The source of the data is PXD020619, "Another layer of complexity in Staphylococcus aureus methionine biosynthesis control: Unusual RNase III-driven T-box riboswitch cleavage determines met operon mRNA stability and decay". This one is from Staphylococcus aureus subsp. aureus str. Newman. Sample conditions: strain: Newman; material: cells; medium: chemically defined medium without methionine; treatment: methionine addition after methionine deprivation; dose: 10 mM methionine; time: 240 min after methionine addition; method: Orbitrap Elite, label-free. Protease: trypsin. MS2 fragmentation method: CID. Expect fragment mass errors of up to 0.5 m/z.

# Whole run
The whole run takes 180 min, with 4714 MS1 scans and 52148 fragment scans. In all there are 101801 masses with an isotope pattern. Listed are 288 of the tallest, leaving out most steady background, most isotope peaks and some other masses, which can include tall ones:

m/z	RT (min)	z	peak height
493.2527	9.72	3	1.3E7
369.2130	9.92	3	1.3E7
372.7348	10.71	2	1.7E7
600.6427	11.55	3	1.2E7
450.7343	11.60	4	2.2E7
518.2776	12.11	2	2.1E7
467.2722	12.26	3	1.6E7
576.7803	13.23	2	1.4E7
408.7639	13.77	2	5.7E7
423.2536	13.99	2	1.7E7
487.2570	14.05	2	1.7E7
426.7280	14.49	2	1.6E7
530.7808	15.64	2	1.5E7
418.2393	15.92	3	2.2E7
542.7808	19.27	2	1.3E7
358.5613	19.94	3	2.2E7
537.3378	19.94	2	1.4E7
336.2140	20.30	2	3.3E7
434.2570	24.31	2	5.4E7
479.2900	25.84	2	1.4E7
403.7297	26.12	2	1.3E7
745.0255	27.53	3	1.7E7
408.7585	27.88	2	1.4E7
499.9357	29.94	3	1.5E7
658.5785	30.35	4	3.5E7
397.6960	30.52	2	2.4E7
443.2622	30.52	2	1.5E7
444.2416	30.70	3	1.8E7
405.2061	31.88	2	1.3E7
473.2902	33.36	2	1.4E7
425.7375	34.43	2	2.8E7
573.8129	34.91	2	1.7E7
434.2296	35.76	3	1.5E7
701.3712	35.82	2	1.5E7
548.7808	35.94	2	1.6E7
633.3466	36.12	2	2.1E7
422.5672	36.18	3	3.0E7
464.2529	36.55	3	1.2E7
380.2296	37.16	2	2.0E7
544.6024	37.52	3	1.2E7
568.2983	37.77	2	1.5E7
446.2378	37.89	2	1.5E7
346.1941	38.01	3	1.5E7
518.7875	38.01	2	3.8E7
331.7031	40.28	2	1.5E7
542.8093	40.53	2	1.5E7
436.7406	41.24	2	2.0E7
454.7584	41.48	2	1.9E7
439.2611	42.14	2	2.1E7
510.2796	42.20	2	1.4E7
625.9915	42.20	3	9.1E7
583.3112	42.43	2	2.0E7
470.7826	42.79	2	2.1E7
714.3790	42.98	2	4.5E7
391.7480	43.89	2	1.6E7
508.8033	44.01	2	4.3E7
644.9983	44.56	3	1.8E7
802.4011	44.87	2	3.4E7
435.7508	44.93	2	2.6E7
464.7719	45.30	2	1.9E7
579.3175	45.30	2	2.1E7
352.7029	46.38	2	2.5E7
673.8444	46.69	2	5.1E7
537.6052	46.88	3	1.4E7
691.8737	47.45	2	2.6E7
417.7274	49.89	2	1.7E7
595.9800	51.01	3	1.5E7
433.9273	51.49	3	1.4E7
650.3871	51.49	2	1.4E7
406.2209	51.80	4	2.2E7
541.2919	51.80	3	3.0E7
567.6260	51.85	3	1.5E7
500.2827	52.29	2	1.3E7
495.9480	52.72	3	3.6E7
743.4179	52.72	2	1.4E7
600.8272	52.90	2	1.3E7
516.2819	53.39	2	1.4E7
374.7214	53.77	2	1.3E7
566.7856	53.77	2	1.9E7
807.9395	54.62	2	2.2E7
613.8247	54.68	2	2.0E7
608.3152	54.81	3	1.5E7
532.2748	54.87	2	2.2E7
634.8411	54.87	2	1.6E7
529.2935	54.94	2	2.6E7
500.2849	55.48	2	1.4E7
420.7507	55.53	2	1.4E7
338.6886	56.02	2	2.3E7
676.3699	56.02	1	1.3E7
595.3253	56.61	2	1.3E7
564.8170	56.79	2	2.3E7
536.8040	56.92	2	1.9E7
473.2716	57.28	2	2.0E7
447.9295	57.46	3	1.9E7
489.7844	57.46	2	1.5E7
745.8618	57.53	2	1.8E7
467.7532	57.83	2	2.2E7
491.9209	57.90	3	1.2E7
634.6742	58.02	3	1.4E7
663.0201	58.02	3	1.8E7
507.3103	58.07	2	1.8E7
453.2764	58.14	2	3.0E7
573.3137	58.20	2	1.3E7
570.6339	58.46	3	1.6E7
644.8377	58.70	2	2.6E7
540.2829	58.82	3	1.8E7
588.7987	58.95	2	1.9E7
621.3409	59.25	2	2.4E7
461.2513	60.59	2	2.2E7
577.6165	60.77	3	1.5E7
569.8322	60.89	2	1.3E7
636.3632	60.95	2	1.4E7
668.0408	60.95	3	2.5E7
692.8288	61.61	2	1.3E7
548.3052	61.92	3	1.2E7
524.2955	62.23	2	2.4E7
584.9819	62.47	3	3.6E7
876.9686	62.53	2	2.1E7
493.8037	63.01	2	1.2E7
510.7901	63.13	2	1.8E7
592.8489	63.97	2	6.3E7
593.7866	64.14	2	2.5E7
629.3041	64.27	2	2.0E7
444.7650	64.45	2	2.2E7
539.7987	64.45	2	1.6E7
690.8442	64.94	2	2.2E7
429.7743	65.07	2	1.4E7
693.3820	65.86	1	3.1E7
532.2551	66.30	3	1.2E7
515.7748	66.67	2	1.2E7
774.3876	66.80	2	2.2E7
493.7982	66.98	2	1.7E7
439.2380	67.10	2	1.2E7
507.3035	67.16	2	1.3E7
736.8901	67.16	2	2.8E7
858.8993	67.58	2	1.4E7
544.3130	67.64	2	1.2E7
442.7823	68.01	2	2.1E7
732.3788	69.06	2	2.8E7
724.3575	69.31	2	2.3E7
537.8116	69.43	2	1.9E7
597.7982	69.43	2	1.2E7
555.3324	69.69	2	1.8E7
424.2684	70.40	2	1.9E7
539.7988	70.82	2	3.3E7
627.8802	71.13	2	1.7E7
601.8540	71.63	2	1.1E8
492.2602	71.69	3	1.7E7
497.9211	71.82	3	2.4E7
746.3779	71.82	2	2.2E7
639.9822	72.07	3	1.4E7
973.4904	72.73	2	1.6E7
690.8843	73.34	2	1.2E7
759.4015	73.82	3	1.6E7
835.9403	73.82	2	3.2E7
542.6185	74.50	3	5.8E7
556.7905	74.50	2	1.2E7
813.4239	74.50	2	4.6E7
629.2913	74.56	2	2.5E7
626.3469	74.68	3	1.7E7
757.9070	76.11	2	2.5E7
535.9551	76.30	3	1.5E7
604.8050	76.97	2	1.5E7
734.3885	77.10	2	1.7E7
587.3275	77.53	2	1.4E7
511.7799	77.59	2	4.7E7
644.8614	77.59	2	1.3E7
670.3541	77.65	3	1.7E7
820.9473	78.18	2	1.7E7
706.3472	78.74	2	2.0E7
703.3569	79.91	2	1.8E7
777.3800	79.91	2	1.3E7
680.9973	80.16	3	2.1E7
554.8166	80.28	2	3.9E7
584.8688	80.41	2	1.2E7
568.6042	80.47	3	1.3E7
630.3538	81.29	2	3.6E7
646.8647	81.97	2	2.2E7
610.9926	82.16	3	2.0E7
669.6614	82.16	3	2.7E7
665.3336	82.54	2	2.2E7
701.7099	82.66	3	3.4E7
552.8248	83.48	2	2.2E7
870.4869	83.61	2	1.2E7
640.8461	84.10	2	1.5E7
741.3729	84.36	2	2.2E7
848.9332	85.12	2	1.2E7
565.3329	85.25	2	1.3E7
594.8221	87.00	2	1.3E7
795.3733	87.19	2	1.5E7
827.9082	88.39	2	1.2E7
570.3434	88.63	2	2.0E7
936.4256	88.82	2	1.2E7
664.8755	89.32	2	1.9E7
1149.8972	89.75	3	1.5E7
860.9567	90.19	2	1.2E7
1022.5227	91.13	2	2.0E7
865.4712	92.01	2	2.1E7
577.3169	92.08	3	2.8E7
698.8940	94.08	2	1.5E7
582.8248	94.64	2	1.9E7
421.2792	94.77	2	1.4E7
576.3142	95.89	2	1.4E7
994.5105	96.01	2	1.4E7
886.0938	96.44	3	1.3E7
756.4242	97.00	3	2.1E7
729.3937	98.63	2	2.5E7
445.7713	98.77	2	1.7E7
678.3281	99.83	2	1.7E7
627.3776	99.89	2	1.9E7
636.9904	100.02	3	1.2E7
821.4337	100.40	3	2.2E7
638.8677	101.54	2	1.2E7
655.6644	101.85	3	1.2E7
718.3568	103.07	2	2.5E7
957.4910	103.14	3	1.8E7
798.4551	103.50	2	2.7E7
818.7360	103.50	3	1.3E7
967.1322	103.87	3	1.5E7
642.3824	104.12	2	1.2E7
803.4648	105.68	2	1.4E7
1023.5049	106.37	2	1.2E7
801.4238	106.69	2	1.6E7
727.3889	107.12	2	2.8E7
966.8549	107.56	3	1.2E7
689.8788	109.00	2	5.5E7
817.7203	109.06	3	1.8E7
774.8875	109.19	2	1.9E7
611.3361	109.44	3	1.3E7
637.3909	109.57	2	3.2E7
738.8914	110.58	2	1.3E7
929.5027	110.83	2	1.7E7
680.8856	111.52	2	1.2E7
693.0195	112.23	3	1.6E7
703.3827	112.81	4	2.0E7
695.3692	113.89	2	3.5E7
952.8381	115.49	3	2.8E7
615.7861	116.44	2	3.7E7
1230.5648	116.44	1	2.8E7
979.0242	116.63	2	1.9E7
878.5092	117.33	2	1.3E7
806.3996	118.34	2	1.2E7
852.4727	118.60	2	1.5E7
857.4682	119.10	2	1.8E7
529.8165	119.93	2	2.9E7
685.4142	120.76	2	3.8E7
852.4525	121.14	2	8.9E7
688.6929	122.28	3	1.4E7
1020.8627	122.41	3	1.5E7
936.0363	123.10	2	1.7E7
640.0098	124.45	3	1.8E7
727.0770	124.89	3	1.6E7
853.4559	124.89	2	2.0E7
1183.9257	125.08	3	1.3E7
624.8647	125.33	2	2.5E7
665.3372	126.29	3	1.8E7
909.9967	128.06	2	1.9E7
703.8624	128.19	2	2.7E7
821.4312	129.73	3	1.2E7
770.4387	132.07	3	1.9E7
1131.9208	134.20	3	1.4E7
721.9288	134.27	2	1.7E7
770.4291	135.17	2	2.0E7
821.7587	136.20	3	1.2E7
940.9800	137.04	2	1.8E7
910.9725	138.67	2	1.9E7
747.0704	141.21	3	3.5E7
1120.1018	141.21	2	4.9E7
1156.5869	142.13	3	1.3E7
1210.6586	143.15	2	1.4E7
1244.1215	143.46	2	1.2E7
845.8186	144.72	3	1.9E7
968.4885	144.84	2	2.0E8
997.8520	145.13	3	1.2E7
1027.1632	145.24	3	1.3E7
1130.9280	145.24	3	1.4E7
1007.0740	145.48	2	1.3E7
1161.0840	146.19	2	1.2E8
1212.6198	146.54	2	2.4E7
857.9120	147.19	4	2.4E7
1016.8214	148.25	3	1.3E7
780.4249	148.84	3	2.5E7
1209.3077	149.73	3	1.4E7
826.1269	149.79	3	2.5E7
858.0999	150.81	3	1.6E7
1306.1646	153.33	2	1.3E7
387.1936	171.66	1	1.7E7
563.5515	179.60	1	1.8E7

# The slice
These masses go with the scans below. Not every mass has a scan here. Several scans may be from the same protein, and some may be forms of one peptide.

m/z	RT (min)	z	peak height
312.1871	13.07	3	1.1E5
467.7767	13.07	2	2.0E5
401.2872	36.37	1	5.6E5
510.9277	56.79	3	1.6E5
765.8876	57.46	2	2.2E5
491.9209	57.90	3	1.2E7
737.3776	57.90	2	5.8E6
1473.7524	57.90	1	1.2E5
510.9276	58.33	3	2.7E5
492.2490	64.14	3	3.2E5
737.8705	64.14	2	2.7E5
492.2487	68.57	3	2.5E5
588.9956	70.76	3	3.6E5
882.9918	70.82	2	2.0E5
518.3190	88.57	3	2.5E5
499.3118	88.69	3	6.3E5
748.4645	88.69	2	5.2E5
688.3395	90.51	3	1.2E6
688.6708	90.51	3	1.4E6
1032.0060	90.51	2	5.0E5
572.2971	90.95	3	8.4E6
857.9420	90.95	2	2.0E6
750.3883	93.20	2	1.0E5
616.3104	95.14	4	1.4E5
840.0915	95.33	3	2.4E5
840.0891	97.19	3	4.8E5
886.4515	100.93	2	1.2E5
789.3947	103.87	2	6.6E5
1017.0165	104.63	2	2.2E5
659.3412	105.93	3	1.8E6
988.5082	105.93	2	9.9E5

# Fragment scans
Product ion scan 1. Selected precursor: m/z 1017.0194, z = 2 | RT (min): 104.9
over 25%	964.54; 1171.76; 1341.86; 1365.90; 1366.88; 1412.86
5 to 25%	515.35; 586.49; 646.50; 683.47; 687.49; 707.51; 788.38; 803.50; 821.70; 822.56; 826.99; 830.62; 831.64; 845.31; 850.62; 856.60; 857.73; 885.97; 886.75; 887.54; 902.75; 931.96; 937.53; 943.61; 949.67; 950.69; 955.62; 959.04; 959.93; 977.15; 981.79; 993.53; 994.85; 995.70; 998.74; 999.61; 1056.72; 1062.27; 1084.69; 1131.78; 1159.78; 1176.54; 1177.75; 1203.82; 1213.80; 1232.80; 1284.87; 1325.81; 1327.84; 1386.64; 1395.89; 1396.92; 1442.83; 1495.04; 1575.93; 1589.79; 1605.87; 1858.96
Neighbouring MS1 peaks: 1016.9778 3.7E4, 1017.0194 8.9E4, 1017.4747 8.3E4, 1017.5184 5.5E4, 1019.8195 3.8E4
Assignments:
586.49: y9(2+)
830.62: y6
831.64: y6+i
845.31: y14(2+)
902.75: y15(2+)
943.61: y7
1056.72: y8
1171.76: y9
1203.82: b11
1284.87: y10
1341.86: y11
1395.89: y12-NH3
1396.92: y12-NH3+i
1412.86: y12
1575.93: y13
1858.96: b16
Hits:
* NDDLYAGIDLINNK[Carbamidomethyl]LER (confidence 50%)
* NDDLYAGIDLINNKLE[Carbamidomethyl]R (confidence 20%)
Protein: Ribosome hibernation promotion factor (hpf, Q99VM3), if the peptide is right

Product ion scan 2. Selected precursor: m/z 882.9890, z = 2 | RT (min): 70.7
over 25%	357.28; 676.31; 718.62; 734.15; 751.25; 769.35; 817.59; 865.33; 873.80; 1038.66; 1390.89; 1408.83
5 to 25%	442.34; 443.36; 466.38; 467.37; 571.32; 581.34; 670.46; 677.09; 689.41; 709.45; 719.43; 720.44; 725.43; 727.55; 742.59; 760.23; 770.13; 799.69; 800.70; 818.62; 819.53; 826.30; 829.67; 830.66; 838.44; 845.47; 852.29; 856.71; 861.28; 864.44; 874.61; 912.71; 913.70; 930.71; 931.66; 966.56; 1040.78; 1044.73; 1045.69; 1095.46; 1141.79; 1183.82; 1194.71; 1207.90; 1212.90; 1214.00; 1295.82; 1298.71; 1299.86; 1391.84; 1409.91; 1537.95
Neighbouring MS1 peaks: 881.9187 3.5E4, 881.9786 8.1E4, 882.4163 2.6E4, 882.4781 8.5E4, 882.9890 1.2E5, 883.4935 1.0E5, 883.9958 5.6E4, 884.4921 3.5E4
Assignments:
357.28: y3
466.38: b4
571.32: y5 or y10(2+)
670.46: y6
725.43: b7
751.25: y14(2+)
799.69: y7
800.70: y7+i
873.80: precursor-H2O(2+)
912.71: y8
913.70: y8+i
966.56: b9
1040.78: y9
1095.46: b10
1141.79: y10
1194.71: b11
1212.90: y11
1214.00: y11+i
1295.82: b12
1390.89: b13-H2O
1408.83: b13
1409.91: b13+i
Hits:
* TYSNSATKIEVTIPLK (confidence 99%)
Protein: Ribosome hibernation promotion factor (hpf, Q99VM3)

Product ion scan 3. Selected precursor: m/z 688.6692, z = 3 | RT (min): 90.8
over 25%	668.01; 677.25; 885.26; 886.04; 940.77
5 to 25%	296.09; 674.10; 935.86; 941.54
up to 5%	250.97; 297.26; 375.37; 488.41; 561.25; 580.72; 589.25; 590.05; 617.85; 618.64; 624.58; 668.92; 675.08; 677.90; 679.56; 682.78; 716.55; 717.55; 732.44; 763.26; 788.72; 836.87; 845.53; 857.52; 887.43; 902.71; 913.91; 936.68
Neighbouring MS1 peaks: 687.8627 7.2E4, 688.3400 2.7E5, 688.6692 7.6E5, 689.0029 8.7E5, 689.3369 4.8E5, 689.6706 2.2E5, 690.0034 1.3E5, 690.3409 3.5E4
Assignments:
845.53: b15(2+)
Hits:
* AEERN[Deamidated]DDLYAGIDLINNK (confidence 15%)
* AEERNDDLYAGIDLIN[Deamidated]NK (confidence 10%)
* AEERNDDLYAGIDLINN[Deamidated]K (confidence 5%)
Protein: Ribosome hibernation promotion factor (hpf, Q99VM3), if the peptide is right

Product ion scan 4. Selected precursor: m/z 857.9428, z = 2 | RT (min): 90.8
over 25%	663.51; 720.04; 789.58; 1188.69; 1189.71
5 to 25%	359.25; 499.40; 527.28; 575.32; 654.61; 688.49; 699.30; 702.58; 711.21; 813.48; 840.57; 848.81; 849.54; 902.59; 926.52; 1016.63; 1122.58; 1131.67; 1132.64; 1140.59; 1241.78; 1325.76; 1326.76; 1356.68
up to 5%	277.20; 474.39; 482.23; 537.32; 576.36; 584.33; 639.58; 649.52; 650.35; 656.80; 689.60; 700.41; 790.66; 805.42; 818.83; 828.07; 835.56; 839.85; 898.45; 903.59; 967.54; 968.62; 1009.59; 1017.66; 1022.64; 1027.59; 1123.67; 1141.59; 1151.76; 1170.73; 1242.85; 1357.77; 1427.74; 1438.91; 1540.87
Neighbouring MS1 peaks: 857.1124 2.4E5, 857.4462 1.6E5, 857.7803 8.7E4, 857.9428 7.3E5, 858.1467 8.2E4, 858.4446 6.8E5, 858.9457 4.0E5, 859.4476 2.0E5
Assignments:
277.20: b2
359.25: y3
474.39: y4
499.40: a4
527.28: b4
575.32: y5
576.36: y5+i
584.33: b5
654.61: y12-H2O(2+)
663.51: y12(2+)
688.49: y6
689.60: y6+i
699.30: b6
700.41: b6+i
711.21: y13-H2O(2+)
720.04: y13(2+)
789.58: y7
790.66: y7+i
813.48: b7
848.81: precursor-H2O(2+)
898.45: a8
902.59: y8
903.59: y8+i
926.52: b8
1009.59: b9-H2O
1016.63: y9
1017.66: y9+i
1027.59: b9
1122.58: b10-H2O
1131.67: y10
1132.64: y10+i
1140.59: b10
1141.59: b10+i
1170.73: y11-H2O
1188.69: y11
1189.71: y11+i
1241.78: b11
1242.85: b11+i
1325.76: y12
1326.76: y12+i
1356.68: b12
1357.77: b12+i
1427.74: b13
1438.91: y13
1540.87: b14
Hits:
* FEIHGDNLTITDAIR (confidence 99%)
Protein: Ribosome hibernation promotion factor (hpf, Q99VM3)

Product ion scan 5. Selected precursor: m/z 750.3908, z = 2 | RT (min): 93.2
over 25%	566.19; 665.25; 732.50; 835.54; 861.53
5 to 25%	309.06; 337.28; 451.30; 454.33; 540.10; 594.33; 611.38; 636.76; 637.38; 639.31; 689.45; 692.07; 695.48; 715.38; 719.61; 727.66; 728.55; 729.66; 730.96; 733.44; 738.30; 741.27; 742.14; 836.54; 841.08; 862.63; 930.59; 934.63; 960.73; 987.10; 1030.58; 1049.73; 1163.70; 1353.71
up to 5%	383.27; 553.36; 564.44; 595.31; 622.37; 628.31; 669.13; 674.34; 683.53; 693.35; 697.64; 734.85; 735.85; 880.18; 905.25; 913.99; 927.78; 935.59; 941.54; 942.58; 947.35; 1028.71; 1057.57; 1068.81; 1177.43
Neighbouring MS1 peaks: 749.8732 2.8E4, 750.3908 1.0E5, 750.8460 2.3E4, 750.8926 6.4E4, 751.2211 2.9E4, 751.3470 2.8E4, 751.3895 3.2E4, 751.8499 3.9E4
Assignments:
309.06: a2
337.28: b2
383.27: y3
451.30: b3
454.33: y4
553.36: y5
566.19: b4
637.38: a5
665.25: b5
741.27: precursor-H2O(2+)
835.54: y8
836.54: y8+i
930.59: b8-NH3
934.63: y9
935.59: y9+i
947.35: b8
1049.73: y10
1163.70: y11
1353.71: b12
Hits:
* [Delta:H(2)C(2)]-YFNDVPNAVAHVK (confidence 85%)
Protein: Ribosome hibernation promotion factor (hpf, Q99VM3)

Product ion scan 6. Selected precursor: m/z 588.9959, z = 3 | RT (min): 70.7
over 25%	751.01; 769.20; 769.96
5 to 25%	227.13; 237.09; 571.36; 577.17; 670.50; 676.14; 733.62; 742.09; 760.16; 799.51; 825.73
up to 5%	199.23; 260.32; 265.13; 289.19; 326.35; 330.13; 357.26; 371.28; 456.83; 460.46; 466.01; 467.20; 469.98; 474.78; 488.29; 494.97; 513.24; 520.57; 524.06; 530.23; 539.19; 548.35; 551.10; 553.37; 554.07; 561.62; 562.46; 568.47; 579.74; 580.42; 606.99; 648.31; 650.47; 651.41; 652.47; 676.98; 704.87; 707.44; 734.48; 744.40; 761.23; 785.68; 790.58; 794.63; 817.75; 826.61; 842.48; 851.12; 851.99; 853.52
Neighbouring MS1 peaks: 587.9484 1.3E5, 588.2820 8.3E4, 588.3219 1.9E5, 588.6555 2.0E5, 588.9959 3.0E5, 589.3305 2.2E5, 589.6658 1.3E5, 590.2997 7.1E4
The same neutral mass as scan 2, in a different charge state and at about the same time. The peaks in common include scan 2's y3, y6, y7 and y14(2+).
Assignments:
237.09: a2
265.13: b2
357.26: y3
548.35: b10(2+)
571.36: y5
606.99: y11(2+)
648.31: b12(2+)
650.47: y12(2+)
670.50: y6
704.87: b13(2+)
742.09: y14-H2O(2+)
751.01: y14(2+)
799.51: y7
Hits:
* TYSNSATKIEVTIPLK (confidence 99%)
Protein: Ribosome hibernation promotion factor (hpf, Q99VM3)

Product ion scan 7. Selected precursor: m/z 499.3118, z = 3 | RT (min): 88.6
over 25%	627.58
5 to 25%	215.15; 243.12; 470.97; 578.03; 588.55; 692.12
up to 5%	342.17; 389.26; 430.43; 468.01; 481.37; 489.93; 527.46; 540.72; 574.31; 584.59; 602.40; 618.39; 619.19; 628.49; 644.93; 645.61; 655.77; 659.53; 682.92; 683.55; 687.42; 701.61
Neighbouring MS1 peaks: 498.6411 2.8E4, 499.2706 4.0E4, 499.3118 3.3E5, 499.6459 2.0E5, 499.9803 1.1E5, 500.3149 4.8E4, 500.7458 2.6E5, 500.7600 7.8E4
Assignments:
215.15: a2
243.12: b2
470.97: y8(2+)
578.03: y10(2+)
627.58: y11(2+)
682.92: y12-H2O(2+)
692.12: y12(2+)
Hits:
* IEVTIPLKNVTLR (confidence 99%)
Protein: Ribosome hibernation promotion factor (hpf, Q99VM3)

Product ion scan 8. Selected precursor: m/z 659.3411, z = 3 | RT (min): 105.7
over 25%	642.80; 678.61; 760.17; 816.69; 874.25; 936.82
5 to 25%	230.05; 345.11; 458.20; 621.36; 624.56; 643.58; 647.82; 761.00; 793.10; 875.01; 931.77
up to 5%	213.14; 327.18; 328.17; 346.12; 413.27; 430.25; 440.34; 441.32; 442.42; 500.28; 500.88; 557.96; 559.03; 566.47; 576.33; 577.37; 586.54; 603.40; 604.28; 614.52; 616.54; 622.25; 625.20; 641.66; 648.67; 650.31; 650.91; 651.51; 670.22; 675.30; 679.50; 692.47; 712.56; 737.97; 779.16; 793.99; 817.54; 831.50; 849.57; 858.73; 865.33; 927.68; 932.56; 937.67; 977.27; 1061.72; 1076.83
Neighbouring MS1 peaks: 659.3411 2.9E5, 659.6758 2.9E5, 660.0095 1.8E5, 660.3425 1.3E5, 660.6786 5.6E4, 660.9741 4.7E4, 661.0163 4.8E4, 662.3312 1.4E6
Assignments:
230.05: b2
345.11: b3
430.25: a4
458.20: b4
500.28: y8(2+)
557.96: y9(2+)
603.40: b5-H2O
614.52: y10(2+)
642.80: y11(2+)
650.31: b12-H2O(2+)
678.61: y12(2+)
760.17: y13(2+)
816.69: y14(2+)
874.25: y15(2+)
931.77: y16(2+)
Hits:
* NDDLYAGIDLINNKLER (confidence 99%)
Protein: Ribosome hibernation promotion factor (hpf, Q99VM3)

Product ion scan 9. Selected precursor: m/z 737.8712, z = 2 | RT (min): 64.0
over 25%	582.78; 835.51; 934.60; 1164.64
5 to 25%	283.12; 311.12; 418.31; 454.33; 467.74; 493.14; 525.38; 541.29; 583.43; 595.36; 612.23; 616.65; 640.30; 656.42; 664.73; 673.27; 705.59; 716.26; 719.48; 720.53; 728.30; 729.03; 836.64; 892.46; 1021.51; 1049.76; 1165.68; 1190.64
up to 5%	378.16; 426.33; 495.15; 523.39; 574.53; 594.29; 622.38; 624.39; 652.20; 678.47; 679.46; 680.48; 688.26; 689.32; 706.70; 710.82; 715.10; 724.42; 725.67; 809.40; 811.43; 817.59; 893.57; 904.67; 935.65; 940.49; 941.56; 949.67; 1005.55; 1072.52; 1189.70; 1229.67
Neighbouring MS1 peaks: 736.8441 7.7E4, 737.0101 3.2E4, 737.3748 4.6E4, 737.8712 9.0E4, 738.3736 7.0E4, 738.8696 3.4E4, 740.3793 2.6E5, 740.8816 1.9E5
Relative to scan 5, this peptide measures about 25.04 Da lighter. Shared peaks include that scan's y4, y8, y9 and y10. Moved by the same mass: that scan's b3 to 426.33, b4 to 541.29, b5 to 640.30.
Assignments:
283.12: a2
311.12: b2
418.31: y8(2+)
426.33: b3
454.33: y4
525.38: y10(2+)
541.29: b4
582.78: y11(2+)
612.23: a5
622.38: b5-H2O
624.39: y6
640.30: b5
656.42: y12(2+)
719.48: b6-H2O
729.03: precursor-H2O(2+)
835.51: y8
836.64: y8+i
934.60: y9
935.65: y9+i
1021.51: b9
1049.76: y10
1164.64: y11
1165.68: y11+i
1229.67: b11
Hits:
* YFN[Deamidated]DVPNAVAHVK (confidence 99%)
Protein: Ribosome hibernation promotion factor (hpf, Q99VM3)

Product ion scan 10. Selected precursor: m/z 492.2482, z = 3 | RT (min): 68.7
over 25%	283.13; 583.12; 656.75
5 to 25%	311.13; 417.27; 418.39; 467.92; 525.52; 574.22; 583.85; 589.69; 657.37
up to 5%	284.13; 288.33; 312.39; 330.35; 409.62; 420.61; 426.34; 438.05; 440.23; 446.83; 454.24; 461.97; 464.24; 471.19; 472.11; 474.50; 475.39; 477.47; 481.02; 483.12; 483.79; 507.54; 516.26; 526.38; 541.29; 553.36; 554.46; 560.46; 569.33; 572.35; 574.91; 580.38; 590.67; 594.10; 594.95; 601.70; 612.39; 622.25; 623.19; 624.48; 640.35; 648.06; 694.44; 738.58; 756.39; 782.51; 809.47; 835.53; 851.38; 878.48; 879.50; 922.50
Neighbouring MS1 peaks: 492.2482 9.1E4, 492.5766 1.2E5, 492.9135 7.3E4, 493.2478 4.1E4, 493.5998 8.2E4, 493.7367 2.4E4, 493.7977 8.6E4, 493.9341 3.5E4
Same neutral mass as scan 9, at another charge, but 5 min later. Recurring here: scan 9's b5, y4, y6, y8, y8(2+), y10(2+), y11(2+) and y12(2+).
Assignments:
283.13: a2
311.13: b2
417.27: b7-H2O(2+)
418.39: y8(2+)
454.24: y4
467.92: y9(2+)
525.52: y10(2+)
553.36: y5
554.46: y5+i
583.12: y11(2+)
624.48: y6
640.35: b5
656.75: y12(2+)
835.53: y8
922.50: b8
Hits:
* YFN[Deamidated]DVPNAVAHVK (confidence 98%)
Protein: Ribosome hibernation promotion factor (hpf, Q99VM3)

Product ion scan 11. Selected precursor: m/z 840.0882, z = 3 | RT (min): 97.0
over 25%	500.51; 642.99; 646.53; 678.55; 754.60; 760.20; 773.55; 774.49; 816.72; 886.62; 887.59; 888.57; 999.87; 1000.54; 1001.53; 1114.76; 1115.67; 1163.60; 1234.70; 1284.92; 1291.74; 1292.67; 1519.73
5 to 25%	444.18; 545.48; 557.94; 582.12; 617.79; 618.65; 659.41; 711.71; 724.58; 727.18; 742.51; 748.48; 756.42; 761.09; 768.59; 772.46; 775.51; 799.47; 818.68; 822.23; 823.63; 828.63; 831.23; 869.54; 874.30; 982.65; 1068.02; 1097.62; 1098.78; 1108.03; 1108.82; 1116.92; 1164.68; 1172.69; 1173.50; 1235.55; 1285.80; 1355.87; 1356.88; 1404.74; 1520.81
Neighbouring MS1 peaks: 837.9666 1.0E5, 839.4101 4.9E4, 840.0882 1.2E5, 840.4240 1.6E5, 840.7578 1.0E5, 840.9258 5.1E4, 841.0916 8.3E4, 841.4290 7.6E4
Assignments:
444.18: y7(2+) or b7(2+)
500.51: y8(2+)
545.48: y4
557.94: y9(2+)
617.79: b10(2+)
642.99: y11(2+)
646.53: b11(2+)
659.41: y5
678.55: y12(2+)
711.71: y18(3+)
754.60: y19(3+)
760.20: y13(2+)
772.46: b6
773.55: y6
774.49: y6+i
816.72: y14(2+)
869.54: b7-H2O or y7-NH3
874.30: y15(2+)
886.62: y7
887.59: b7
888.57: b7+i
982.65: y8-NH3
999.87: y8
1000.54: b8
1001.53: b8+i
1108.03: b19(2+)
1114.76: y9
1115.67: y9+i
1163.60: b9
1164.68: b9+i
1172.69: b20(2+)
1234.70: b10
1235.55: b10+i
1284.92: y11
1285.80: y11+i
1291.74: b11
1292.67: b11+i
1355.87: y12
1356.88: y12+i
1404.74: b12
1519.73: b13
1520.81: b13+i
Hits:
* [Carbamidomethyl]-AEERNDDLYAGIDLINNKLER (confidence 40%)
* AEERND[Carbamidomethyl]DLYAGIDLINNKLER (confidence 10%)
* AEE[Carbamidomethyl]RNDDLYAGIDLINNKLER (confidence 10%)
* AE[Carbamidomethyl]ERNDDLYAGIDLINNKLER (confidence 5%)
Protein: Ribosome hibernation promotion factor (hpf, Q99VM3), if the peptide is right

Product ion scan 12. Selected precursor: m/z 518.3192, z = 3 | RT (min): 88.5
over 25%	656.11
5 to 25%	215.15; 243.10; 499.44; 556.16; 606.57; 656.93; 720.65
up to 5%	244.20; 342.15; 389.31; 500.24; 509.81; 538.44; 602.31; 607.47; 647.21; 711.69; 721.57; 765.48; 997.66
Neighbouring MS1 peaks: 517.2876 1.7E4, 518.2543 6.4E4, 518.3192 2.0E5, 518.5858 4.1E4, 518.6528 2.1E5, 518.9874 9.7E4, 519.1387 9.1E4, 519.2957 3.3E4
Compared with scan 7, the neutral mass is about 57.02 Da heavier. Shared peaks include that scan's b2. Moved by the same mass, divided by the ion's charge: scan 7's y8(2+) to 499.44, y10(2+) to 606.57, y11(2+) to 656.11, y12(2+) to 720.65.
Assignments:
215.15: a2
243.10: b2
342.15: b3
499.44: y8(2+)
602.31: y5
606.57: y10(2+)
656.11: y11(2+)
720.65: y12(2+)
997.66: y8
Hits:
* IEVTIPLK[Carbamidomethyl]NVTLR (confidence 70%)
Protein: Ribosome hibernation promotion factor (hpf, Q99VM3), if the peptide is right

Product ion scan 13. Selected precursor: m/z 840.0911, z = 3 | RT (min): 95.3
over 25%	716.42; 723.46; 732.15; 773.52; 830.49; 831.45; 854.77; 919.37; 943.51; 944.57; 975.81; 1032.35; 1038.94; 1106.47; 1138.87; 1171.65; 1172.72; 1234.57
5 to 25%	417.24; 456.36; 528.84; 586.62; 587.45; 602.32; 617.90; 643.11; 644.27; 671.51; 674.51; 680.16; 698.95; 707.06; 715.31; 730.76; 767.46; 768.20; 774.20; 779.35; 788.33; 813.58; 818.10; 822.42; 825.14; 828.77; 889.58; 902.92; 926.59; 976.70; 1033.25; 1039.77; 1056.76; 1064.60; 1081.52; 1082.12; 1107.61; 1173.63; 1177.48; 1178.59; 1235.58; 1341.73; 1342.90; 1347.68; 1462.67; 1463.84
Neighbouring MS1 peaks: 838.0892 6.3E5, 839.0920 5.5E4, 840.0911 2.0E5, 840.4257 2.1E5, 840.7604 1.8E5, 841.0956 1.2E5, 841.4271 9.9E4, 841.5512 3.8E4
Assignments:
417.24: y3
528.84: y8(2+)
602.32: y4
617.90: b11(2+)
643.11: y10(2+)
671.51: y11(2+)
674.51: b12(2+)
707.06: y12(2+)
715.31: b6
716.42: y5
732.15: b13(2+)
773.52: y19(3+)
779.35: b14-H2O(2+) or y13-H2O(2+)
788.33: b14(2+) or y13(2+)
830.49: y6
831.45: y6+i
943.51: y7
944.57: y7+i
1056.76: y8
1106.47: b9
1107.61: b9+i
1171.65: y9
1172.72: b20(2+)
1177.48: b10
1178.59: b10+i
1234.57: b11
1235.58: b11+i
1341.73: y11
1342.90: y11+i
1347.68: b12
1462.67: b13
1463.84: b13+i
Hits:
* AEERNDDLYAGIDLINNK[Carbamidomethyl]LER (confidence 80%)
* AEERNDDLYAGIDLINNKLE[Carbamidomethyl]R (confidence 10%)
Protein: Ribosome hibernation promotion factor (hpf, Q99VM3)

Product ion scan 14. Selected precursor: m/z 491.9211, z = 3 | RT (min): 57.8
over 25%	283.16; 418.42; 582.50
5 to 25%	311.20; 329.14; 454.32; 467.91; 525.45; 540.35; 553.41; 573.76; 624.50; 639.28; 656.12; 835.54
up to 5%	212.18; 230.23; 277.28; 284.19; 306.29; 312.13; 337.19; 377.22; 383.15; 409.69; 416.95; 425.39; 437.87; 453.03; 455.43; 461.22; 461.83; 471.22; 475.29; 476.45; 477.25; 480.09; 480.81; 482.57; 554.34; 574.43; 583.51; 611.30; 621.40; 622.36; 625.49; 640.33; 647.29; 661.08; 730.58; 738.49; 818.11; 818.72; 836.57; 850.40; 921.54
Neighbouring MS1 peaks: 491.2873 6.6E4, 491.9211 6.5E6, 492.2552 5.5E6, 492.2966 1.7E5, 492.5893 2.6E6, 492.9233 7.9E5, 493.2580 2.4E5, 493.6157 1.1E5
Compared with scan 10, this peptide measures about 0.98 Da lighter. Recurring here: that scan's b2, y4, y5, y6, y8, y8(2+), y9(2+) and y10(2+).
Assignments:
277.28: y5(2+)
283.16: a2
311.20: b2
418.42: y8(2+)
454.32: y4
455.43: y4+i
461.22: b8(2+)
467.91: y9(2+)
525.45: y10(2+)
540.35: b4
553.41: y5
554.34: y5+i
573.76: y11-NH3(2+) or y11-H2O(2+)
582.50: y11(2+)
611.30: a5
621.40: b5-H2O
624.50: y6
625.49: y6+i
639.28: b5
640.33: b5+i
656.12: y12(2+)
738.49: y7
835.54: y8
836.57: y8+i
850.40: b7
921.54: b8
Hits:
* YFNDVPNAVAHVK (confidence 99%)
Protein: Ribosome hibernation promotion factor (hpf, Q99VM3)

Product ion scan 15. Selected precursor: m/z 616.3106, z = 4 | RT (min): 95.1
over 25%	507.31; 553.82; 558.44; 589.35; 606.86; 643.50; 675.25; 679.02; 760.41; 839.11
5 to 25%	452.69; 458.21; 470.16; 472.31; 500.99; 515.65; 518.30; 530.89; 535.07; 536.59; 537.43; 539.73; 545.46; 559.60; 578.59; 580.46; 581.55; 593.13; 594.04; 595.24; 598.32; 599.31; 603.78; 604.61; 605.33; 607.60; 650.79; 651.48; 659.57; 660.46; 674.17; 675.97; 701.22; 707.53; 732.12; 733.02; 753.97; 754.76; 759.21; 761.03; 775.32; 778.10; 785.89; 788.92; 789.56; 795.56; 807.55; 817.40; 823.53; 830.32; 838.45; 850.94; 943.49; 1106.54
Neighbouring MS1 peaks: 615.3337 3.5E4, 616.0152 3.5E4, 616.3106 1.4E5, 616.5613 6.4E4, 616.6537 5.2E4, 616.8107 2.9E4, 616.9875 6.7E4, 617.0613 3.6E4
Assignments:
458.21: a4
472.31: b8(2+)
500.99: y8(2+)
545.46: y4
553.82: b9(2+)
558.44: y9(2+)
589.35: b10(2+)
643.50: y11(2+)
674.17: b12(2+)
679.02: y12(2+)
732.12: b13(2+)
760.41: y13(2+)
830.32: b7
943.49: b8
1106.54: b9
Hits:
* AEERNDDLYAGIDLINN[Deamidated]KLER (confidence 45%)
* AEERNDDLYAGIDLIN[Deamidated]NKLER (confidence 45%)
Protein: Ribosome hibernation promotion factor (hpf, Q99VM3)

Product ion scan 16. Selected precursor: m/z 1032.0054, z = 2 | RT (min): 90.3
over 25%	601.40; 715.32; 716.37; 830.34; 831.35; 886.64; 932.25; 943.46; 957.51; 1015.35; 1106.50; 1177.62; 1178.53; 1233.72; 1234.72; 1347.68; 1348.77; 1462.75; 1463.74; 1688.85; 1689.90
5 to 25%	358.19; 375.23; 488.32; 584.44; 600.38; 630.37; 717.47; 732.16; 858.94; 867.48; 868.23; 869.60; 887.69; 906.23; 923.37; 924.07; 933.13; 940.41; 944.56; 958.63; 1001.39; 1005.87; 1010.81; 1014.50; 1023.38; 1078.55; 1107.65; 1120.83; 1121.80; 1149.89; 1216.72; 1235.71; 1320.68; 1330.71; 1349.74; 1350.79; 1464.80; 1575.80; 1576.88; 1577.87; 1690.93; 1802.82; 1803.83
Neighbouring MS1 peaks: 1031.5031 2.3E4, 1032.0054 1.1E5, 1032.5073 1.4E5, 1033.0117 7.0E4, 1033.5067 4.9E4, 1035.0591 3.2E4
Assignments:
358.19: y3-NH3
375.23: y3
488.32: y4
584.44: y5-NH3
600.38: b5
601.40: y5
715.32: b6
732.16: b13(2+) or y13(2+)
830.34: b7
831.35: b7+i
867.48: y15(2+)
869.60: y8-NH3
886.64: y8
887.69: y8+i
932.25: y16(2+)
940.41: y9-NH3
943.46: b8
944.56: b8+i
957.51: y9
1078.55: a9
1106.50: b9
1107.65: b9+i
1120.83: y10
1121.80: y10+i
1177.62: b10
1178.53: b10+i
1216.72: y11-NH3
1233.72: y11
1234.72: y11+i
1347.68: b12
1348.77: y12
1349.74: y12+i
1462.75: b13
1463.74: y13
1464.80: y13+i
1575.80: b14
1576.88: b14+i
1688.85: b15
1689.90: b15+i
1802.82: b16
1803.83: b16+i
Hits:
* AEERNDDLYAGIDLINNK (confidence 99%)
Protein: Ribosome hibernation promotion factor (hpf, Q99VM3)

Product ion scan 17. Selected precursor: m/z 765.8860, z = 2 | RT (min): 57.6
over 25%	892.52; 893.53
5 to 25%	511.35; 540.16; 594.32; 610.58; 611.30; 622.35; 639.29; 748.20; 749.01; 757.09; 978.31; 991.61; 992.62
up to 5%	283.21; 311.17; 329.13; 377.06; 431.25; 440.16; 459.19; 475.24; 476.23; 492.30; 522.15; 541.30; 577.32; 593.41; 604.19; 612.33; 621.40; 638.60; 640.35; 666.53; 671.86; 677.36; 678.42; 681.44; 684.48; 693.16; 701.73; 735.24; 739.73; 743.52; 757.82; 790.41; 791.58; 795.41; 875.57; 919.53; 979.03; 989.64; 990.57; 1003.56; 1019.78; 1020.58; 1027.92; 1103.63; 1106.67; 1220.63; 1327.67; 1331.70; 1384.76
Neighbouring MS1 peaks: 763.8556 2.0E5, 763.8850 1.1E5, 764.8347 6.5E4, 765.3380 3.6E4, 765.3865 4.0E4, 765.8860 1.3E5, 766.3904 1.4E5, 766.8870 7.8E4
Against scan 14, the neutral mass is about 57.02 Da heavier. Shared peaks include that scan's b2, b4 and b5. Moved by the same mass: scan 14's y4 to 511.35, y6 to 681.44, y8 to 892.52.
Assignments:
283.21: a2
311.17: b2
511.35: y4
522.15: b4-H2O
540.16: b4
541.30: b4+i
610.58: y5 or y11(2+)
611.30: a5
621.40: b5-H2O
622.35: b5-NH3
639.29: b5
640.35: b5+i
681.44: y6
757.09: precursor-H2O(2+)
892.52: y8
893.53: y8+i
991.61: y9
992.62: y9+i
1003.56: b9-NH3
1020.58: b9
1106.67: y10
Hits:
* YFNDVPNAVAH[Carbamidomethyl]VK (confidence 70%)
Protein: Ribosome hibernation promotion factor (hpf, Q99VM3), if the peptide is right

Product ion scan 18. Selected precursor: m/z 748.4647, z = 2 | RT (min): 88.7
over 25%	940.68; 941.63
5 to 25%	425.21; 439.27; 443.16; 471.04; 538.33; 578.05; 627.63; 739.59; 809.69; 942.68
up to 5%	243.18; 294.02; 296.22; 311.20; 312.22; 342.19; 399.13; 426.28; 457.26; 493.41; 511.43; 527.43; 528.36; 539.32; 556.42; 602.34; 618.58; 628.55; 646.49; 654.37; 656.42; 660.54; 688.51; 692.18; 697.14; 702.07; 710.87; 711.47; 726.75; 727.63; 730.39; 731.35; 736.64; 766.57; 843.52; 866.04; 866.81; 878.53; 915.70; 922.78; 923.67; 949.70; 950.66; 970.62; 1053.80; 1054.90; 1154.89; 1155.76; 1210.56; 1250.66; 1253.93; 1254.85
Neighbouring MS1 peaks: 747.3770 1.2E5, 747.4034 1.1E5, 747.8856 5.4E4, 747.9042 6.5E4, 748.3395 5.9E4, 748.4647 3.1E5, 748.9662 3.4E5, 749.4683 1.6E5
The same neutral mass as scan 7, at another charge and at about the same time. The peaks in common include that scan's b2, y8(2+), y10(2+), y11(2+) and y12(2+).
Assignments:
243.18: b2
342.19: b3
425.21: b4-H2O
426.28: b4-H2O+i
443.16: b4
471.04: y8(2+)
527.43: y9(2+)
538.33: b5-H2O
539.32: b5-H2O+i
556.42: b5
578.05: y10(2+)
602.34: y5
627.63: y11(2+)
692.18: y12(2+)
730.39: y6
739.59: precursor-H2O(2+)
940.68: y8
941.63: y8+i
1053.80: y9
1054.90: y9+i
1154.89: y10
1155.76: y10+i
1253.93: y11
1254.85: y11+i
Hits:
* IEVTIPLKNVTLR (confidence 99%)
Protein: Ribosome hibernation promotion factor (hpf, Q99VM3)

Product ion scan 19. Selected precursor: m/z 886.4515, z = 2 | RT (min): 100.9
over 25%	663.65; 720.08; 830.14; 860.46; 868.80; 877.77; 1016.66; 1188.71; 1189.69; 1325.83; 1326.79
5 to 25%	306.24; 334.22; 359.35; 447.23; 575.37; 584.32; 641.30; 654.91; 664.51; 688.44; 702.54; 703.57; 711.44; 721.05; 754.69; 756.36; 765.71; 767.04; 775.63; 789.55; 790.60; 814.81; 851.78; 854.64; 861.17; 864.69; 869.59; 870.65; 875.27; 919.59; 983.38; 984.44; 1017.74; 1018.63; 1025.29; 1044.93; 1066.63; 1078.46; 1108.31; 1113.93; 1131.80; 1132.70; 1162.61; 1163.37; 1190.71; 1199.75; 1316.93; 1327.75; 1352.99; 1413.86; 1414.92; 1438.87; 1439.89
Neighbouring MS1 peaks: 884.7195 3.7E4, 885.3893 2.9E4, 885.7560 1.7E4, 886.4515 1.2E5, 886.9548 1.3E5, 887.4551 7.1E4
Relative to scan 4, this peptide measures about 57.02 Da heavier. The peaks in common include scan 4's y7, y9, y10, y11, y12, y12(2+), y13 and y13(2+). Shifted by that mass: that scan's b2 to 334.22, b4 to 584.32, b5 to 641.30, b6 to 756.36, b12 to 1413.86.
Assignments:
306.24: a2
334.22: b2
359.35: y3
447.23: b3
575.37: y5
584.32: b4
641.30: b5
663.65: y12(2+)
688.44: y6
720.08: y13(2+)
756.36: b6
775.63: y14-H2O(2+)
789.55: y7
877.77: precursor-H2O(2+)
1016.66: y9
1017.74: y9+i
1066.63: b9-H2O
1131.80: y10
1132.70: y10+i
1188.71: y11
1189.69: y11+i
1325.83: y12
1326.79: y12+i
1413.86: b12
1414.92: b12+i
1438.87: y13
Hits:
* [Carbamidomethyl]-FEIHGDNLTITDAIR (confidence 60%)
* FE[Carbamidomethyl]IHGDNLTITDAIR (confidence 10%)
Protein: Ribosome hibernation promotion factor (hpf, Q99VM3), if the peptide is right

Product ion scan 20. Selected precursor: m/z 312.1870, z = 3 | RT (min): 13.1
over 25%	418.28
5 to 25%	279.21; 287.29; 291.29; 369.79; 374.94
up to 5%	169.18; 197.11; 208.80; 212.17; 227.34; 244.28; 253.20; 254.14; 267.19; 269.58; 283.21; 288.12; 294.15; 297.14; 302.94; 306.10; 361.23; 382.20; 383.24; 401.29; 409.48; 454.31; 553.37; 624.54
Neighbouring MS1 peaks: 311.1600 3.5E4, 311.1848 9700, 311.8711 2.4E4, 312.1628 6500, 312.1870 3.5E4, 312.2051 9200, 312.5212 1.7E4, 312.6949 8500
Compared with scan 14, the neutral mass is about 539.20 Da lighter. Shared peaks include that scan's y4, y5 and y8(2+). Moved by the same mass: that scan's b8 to 382.20 (b4 here).
Assignments:
279.21: y8(3+)
294.15: b3-NH3
369.79: y7(2+)
382.20: b4
418.28: y8(2+)
454.31: y4
553.37: y5
Hits:
* VPNAVAHVK (confidence 99%)
Protein: Ribosome hibernation promotion factor (hpf, Q99VM3)

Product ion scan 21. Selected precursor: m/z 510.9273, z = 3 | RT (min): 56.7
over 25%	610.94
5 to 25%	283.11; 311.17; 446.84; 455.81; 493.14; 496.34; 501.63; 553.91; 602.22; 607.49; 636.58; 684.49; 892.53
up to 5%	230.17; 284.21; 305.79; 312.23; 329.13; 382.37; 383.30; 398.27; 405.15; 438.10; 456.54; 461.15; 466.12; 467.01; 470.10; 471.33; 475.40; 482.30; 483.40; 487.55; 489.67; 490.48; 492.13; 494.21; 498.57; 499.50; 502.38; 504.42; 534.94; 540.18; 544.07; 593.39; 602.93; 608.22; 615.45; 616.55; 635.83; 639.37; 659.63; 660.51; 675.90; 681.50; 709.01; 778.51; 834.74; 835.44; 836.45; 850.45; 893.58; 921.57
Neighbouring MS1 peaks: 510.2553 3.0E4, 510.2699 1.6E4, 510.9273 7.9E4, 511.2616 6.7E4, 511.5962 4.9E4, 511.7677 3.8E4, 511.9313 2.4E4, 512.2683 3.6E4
Relative to scan 14, this peptide measures about 57.02 Da heavier. The peaks in common include that scan's b2, b4, b5 and b8. Moved by the same mass, divided by the ion's charge: that scan's y6 to 681.50, y8 to 892.53, y8(2+) to 446.84, y9(2+) to 496.34, y10(2+) to 553.91.
Assignments:
283.11: a2
311.17: b2
446.84: y8(2+)
493.14: y4-H2O
494.21: y4-H2O+i
496.34: y9(2+)
540.18: b4
553.91: y10(2+)
610.94: y11(2+)
639.37: b5
681.50: y6
892.53: y8
893.58: y8+i
921.57: b8
Hits:
* YFNDVPNAVAH[Carbamidomethyl]VK (confidence 60%)
Protein: Ribosome hibernation promotion factor (hpf, Q99VM3), if the peptide is right

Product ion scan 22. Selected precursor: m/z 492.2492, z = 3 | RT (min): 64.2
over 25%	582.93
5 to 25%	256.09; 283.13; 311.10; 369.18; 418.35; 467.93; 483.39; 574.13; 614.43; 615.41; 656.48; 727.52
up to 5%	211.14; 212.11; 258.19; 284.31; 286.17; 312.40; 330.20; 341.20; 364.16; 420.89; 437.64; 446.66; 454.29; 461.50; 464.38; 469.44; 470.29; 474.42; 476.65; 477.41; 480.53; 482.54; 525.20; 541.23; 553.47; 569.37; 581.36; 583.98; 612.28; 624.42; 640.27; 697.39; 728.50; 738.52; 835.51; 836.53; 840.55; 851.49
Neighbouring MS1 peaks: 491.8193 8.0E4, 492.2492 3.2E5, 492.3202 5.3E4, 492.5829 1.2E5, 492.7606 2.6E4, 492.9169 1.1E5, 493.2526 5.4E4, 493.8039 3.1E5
Same neutral mass as scan 9, at another charge and at about the same time. Shared peaks include scan 9's b2, b5, y4, y6, y8, y8(2+), y11(2+) and y12(2+).
Assignments:
283.13: a2
311.10: b2
369.18: b6(2+)
418.35: y8(2+)
454.29: y4
467.93: y9(2+)
553.47: y5
582.93: y11(2+)
624.42: y6
640.27: b5
656.48: y12(2+)
835.51: y8
836.53: y8+i
Hits:
* YFN[Deamidated]DVPNAVAHVK (confidence 99%)
Protein: Ribosome hibernation promotion factor (hpf, Q99VM3)

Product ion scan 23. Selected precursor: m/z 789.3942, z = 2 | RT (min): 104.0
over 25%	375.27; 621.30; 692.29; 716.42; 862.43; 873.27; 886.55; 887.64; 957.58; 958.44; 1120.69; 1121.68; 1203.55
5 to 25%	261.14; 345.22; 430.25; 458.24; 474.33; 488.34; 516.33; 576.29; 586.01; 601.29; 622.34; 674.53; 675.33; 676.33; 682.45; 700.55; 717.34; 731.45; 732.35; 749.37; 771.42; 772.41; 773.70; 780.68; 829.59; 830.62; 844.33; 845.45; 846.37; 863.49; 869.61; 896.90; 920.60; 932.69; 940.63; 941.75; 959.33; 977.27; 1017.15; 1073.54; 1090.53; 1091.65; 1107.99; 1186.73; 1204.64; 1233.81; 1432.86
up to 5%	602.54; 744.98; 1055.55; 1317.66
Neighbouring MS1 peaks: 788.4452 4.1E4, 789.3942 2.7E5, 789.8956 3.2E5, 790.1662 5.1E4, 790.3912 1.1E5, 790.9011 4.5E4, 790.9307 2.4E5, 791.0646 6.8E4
Relative to scan 16, this peptide measures about 485.22 Da lighter. Recurring here: that scan's y3, y4, y5, y8, y9, y10 and y11. Moved by the same mass: scan 16's b7 to 345.22 (b3 here), b8 to 458.24 (b4 here), b9 to 621.30 (b5 here), b10 to 692.29 (b6 here), b12 to 862.43 (b8 here).
Assignments:
261.14: y2
345.22: b3
375.27: y3
430.25: a4
458.24: b4
488.34: y4
601.29: y5
621.30: b5
622.34: b5+i
675.33: b6-NH3
676.33: b6-NH3+i
692.29: b6
716.42: y6
717.34: y6+i
731.45: b7-H2O
732.35: b7-NH3
749.37: b7
780.68: precursor-H2O(2+)
829.59: y7
830.62: y7+i
844.33: b8-H2O
845.45: b8-NH3
846.37: b8-NH3+i
862.43: b8
863.49: b8+i
869.61: y8-NH3
886.55: y8
887.64: y8+i
940.63: y9-NH3
957.58: y9
958.44: y9+i
1073.54: b10-NH3
1090.53: b10
1091.65: b10+i
1120.69: y10
1121.68: y10+i
1186.73: b11-NH3
1203.55: b11
1204.64: b11+i
1233.81: y11
1317.66: b12
Hits:
* NDDLYAGIDLINNK (confidence 99%)
Protein: Ribosome hibernation promotion factor (hpf, Q99VM3)

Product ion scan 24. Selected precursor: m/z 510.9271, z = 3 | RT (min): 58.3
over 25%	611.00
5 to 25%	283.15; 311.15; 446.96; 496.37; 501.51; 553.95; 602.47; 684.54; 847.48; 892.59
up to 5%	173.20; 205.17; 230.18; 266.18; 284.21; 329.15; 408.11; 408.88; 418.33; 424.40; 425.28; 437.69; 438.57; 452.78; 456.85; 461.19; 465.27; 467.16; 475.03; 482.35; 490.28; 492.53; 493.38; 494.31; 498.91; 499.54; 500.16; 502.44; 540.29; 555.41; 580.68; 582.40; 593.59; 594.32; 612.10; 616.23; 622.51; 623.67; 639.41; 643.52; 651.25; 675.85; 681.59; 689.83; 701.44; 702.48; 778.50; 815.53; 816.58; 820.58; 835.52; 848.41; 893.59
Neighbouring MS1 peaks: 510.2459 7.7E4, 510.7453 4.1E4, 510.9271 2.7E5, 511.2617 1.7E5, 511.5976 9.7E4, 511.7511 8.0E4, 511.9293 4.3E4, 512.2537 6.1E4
Compared with scan 14, this peptide measures about 57.02 Da heavier. Shared peaks include scan 14's b2 and b5. Shifted by that mass, divided by the ion's charge: scan 14's y8 to 892.59, y8(2+) to 446.96, y9(2+) to 496.37, y10(2+) to 553.95, y11(2+) to 611.00.
Assignments:
283.15: a2
311.15: b2
446.96: y8(2+)
493.38: y4-H2O
496.37: y9(2+)
553.95: y10(2+)
611.00: y11(2+)
639.41: b5
892.59: y8
893.59: y8+i
Hits:
* YFNDVPNAVAH[Carbamidomethyl]VK (confidence 70%)
Protein: Ribosome hibernation promotion factor (hpf, Q99VM3), if the peptide is right

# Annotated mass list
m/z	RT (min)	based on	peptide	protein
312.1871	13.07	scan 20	VPNAVAHVK	hpf
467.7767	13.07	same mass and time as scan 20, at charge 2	VPNAVAHVK	hpf
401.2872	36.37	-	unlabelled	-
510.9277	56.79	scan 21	YFNDVPNAVAH[Carbamidomethyl]VK (uncertain)	hpf, if the peptide is right
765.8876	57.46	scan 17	YFNDVPNAVAH[Carbamidomethyl]VK (uncertain)	hpf, if the peptide is right
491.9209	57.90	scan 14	YFNDVPNAVAHVK	hpf
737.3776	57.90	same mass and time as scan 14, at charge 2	YFNDVPNAVAHVK	hpf
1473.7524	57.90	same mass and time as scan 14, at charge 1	YFNDVPNAVAHVK	hpf
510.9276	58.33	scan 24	YFNDVPNAVAH[Carbamidomethyl]VK (uncertain)	hpf, if the peptide is right
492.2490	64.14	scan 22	YFN[Deamidated]DVPNAVAHVK	hpf
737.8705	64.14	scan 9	YFN[Deamidated]DVPNAVAHVK	hpf
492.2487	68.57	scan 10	YFN[Deamidated]DVPNAVAHVK	hpf
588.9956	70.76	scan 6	TYSNSATKIEVTIPLK	hpf
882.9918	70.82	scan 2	TYSNSATKIEVTIPLK	hpf
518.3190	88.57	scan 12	IEVTIPLK[Carbamidomethyl]NVTLR (uncertain)	hpf, if the peptide is right
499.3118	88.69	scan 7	IEVTIPLKNVTLR	hpf
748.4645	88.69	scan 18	IEVTIPLKNVTLR	hpf
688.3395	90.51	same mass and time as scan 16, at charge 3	AEERNDDLYAGIDLINNK	hpf
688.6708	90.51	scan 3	AEERN[Deamidated]DDLYAGIDLINNK (only a guess)	hpf, if the peptide is right
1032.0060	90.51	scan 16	AEERNDDLYAGIDLINNK	hpf
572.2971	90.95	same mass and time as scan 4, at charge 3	FEIHGDNLTITDAIR	hpf
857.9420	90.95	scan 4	FEIHGDNLTITDAIR	hpf
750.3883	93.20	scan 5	[Delta:H(2)C(2)]-YFNDVPNAVAHVK	hpf
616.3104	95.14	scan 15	AEERNDDLYAGIDLINN[Deamidated]KLER (site uncertain)	hpf
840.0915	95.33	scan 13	AEERNDDLYAGIDLINNK[Carbamidomethyl]LER (site uncertain)	hpf
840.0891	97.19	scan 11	[Carbamidomethyl]-AEERNDDLYAGIDLINNKLER (only a guess)	hpf, if the peptide is right
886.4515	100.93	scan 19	[Carbamidomethyl]-FEIHGDNLTITDAIR (uncertain)	hpf, if the peptide is right
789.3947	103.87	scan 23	NDDLYAGIDLINNK	hpf
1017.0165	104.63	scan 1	NDDLYAGIDLINNK[Carbamidomethyl]LER (uncertain)	hpf, if the peptide is right
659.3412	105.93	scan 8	NDDLYAGIDLINNKLER	hpf
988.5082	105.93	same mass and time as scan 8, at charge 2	NDDLYAGIDLINNKLER	hpf

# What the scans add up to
- Scans 2, 4, 5, 6, 7, 8, 9, 10, 13, 14, 15, 16, 18, 20, 22 and 23: 9 peptides of Ribosome hibernation promotion factor (hpf, Q99VM3). These scans cover residues 4-18, 31-43 and 46-87 of its 190 residues. Scans 1, 3, 11, 12, 17, 19, 21 and 24 may belong here too.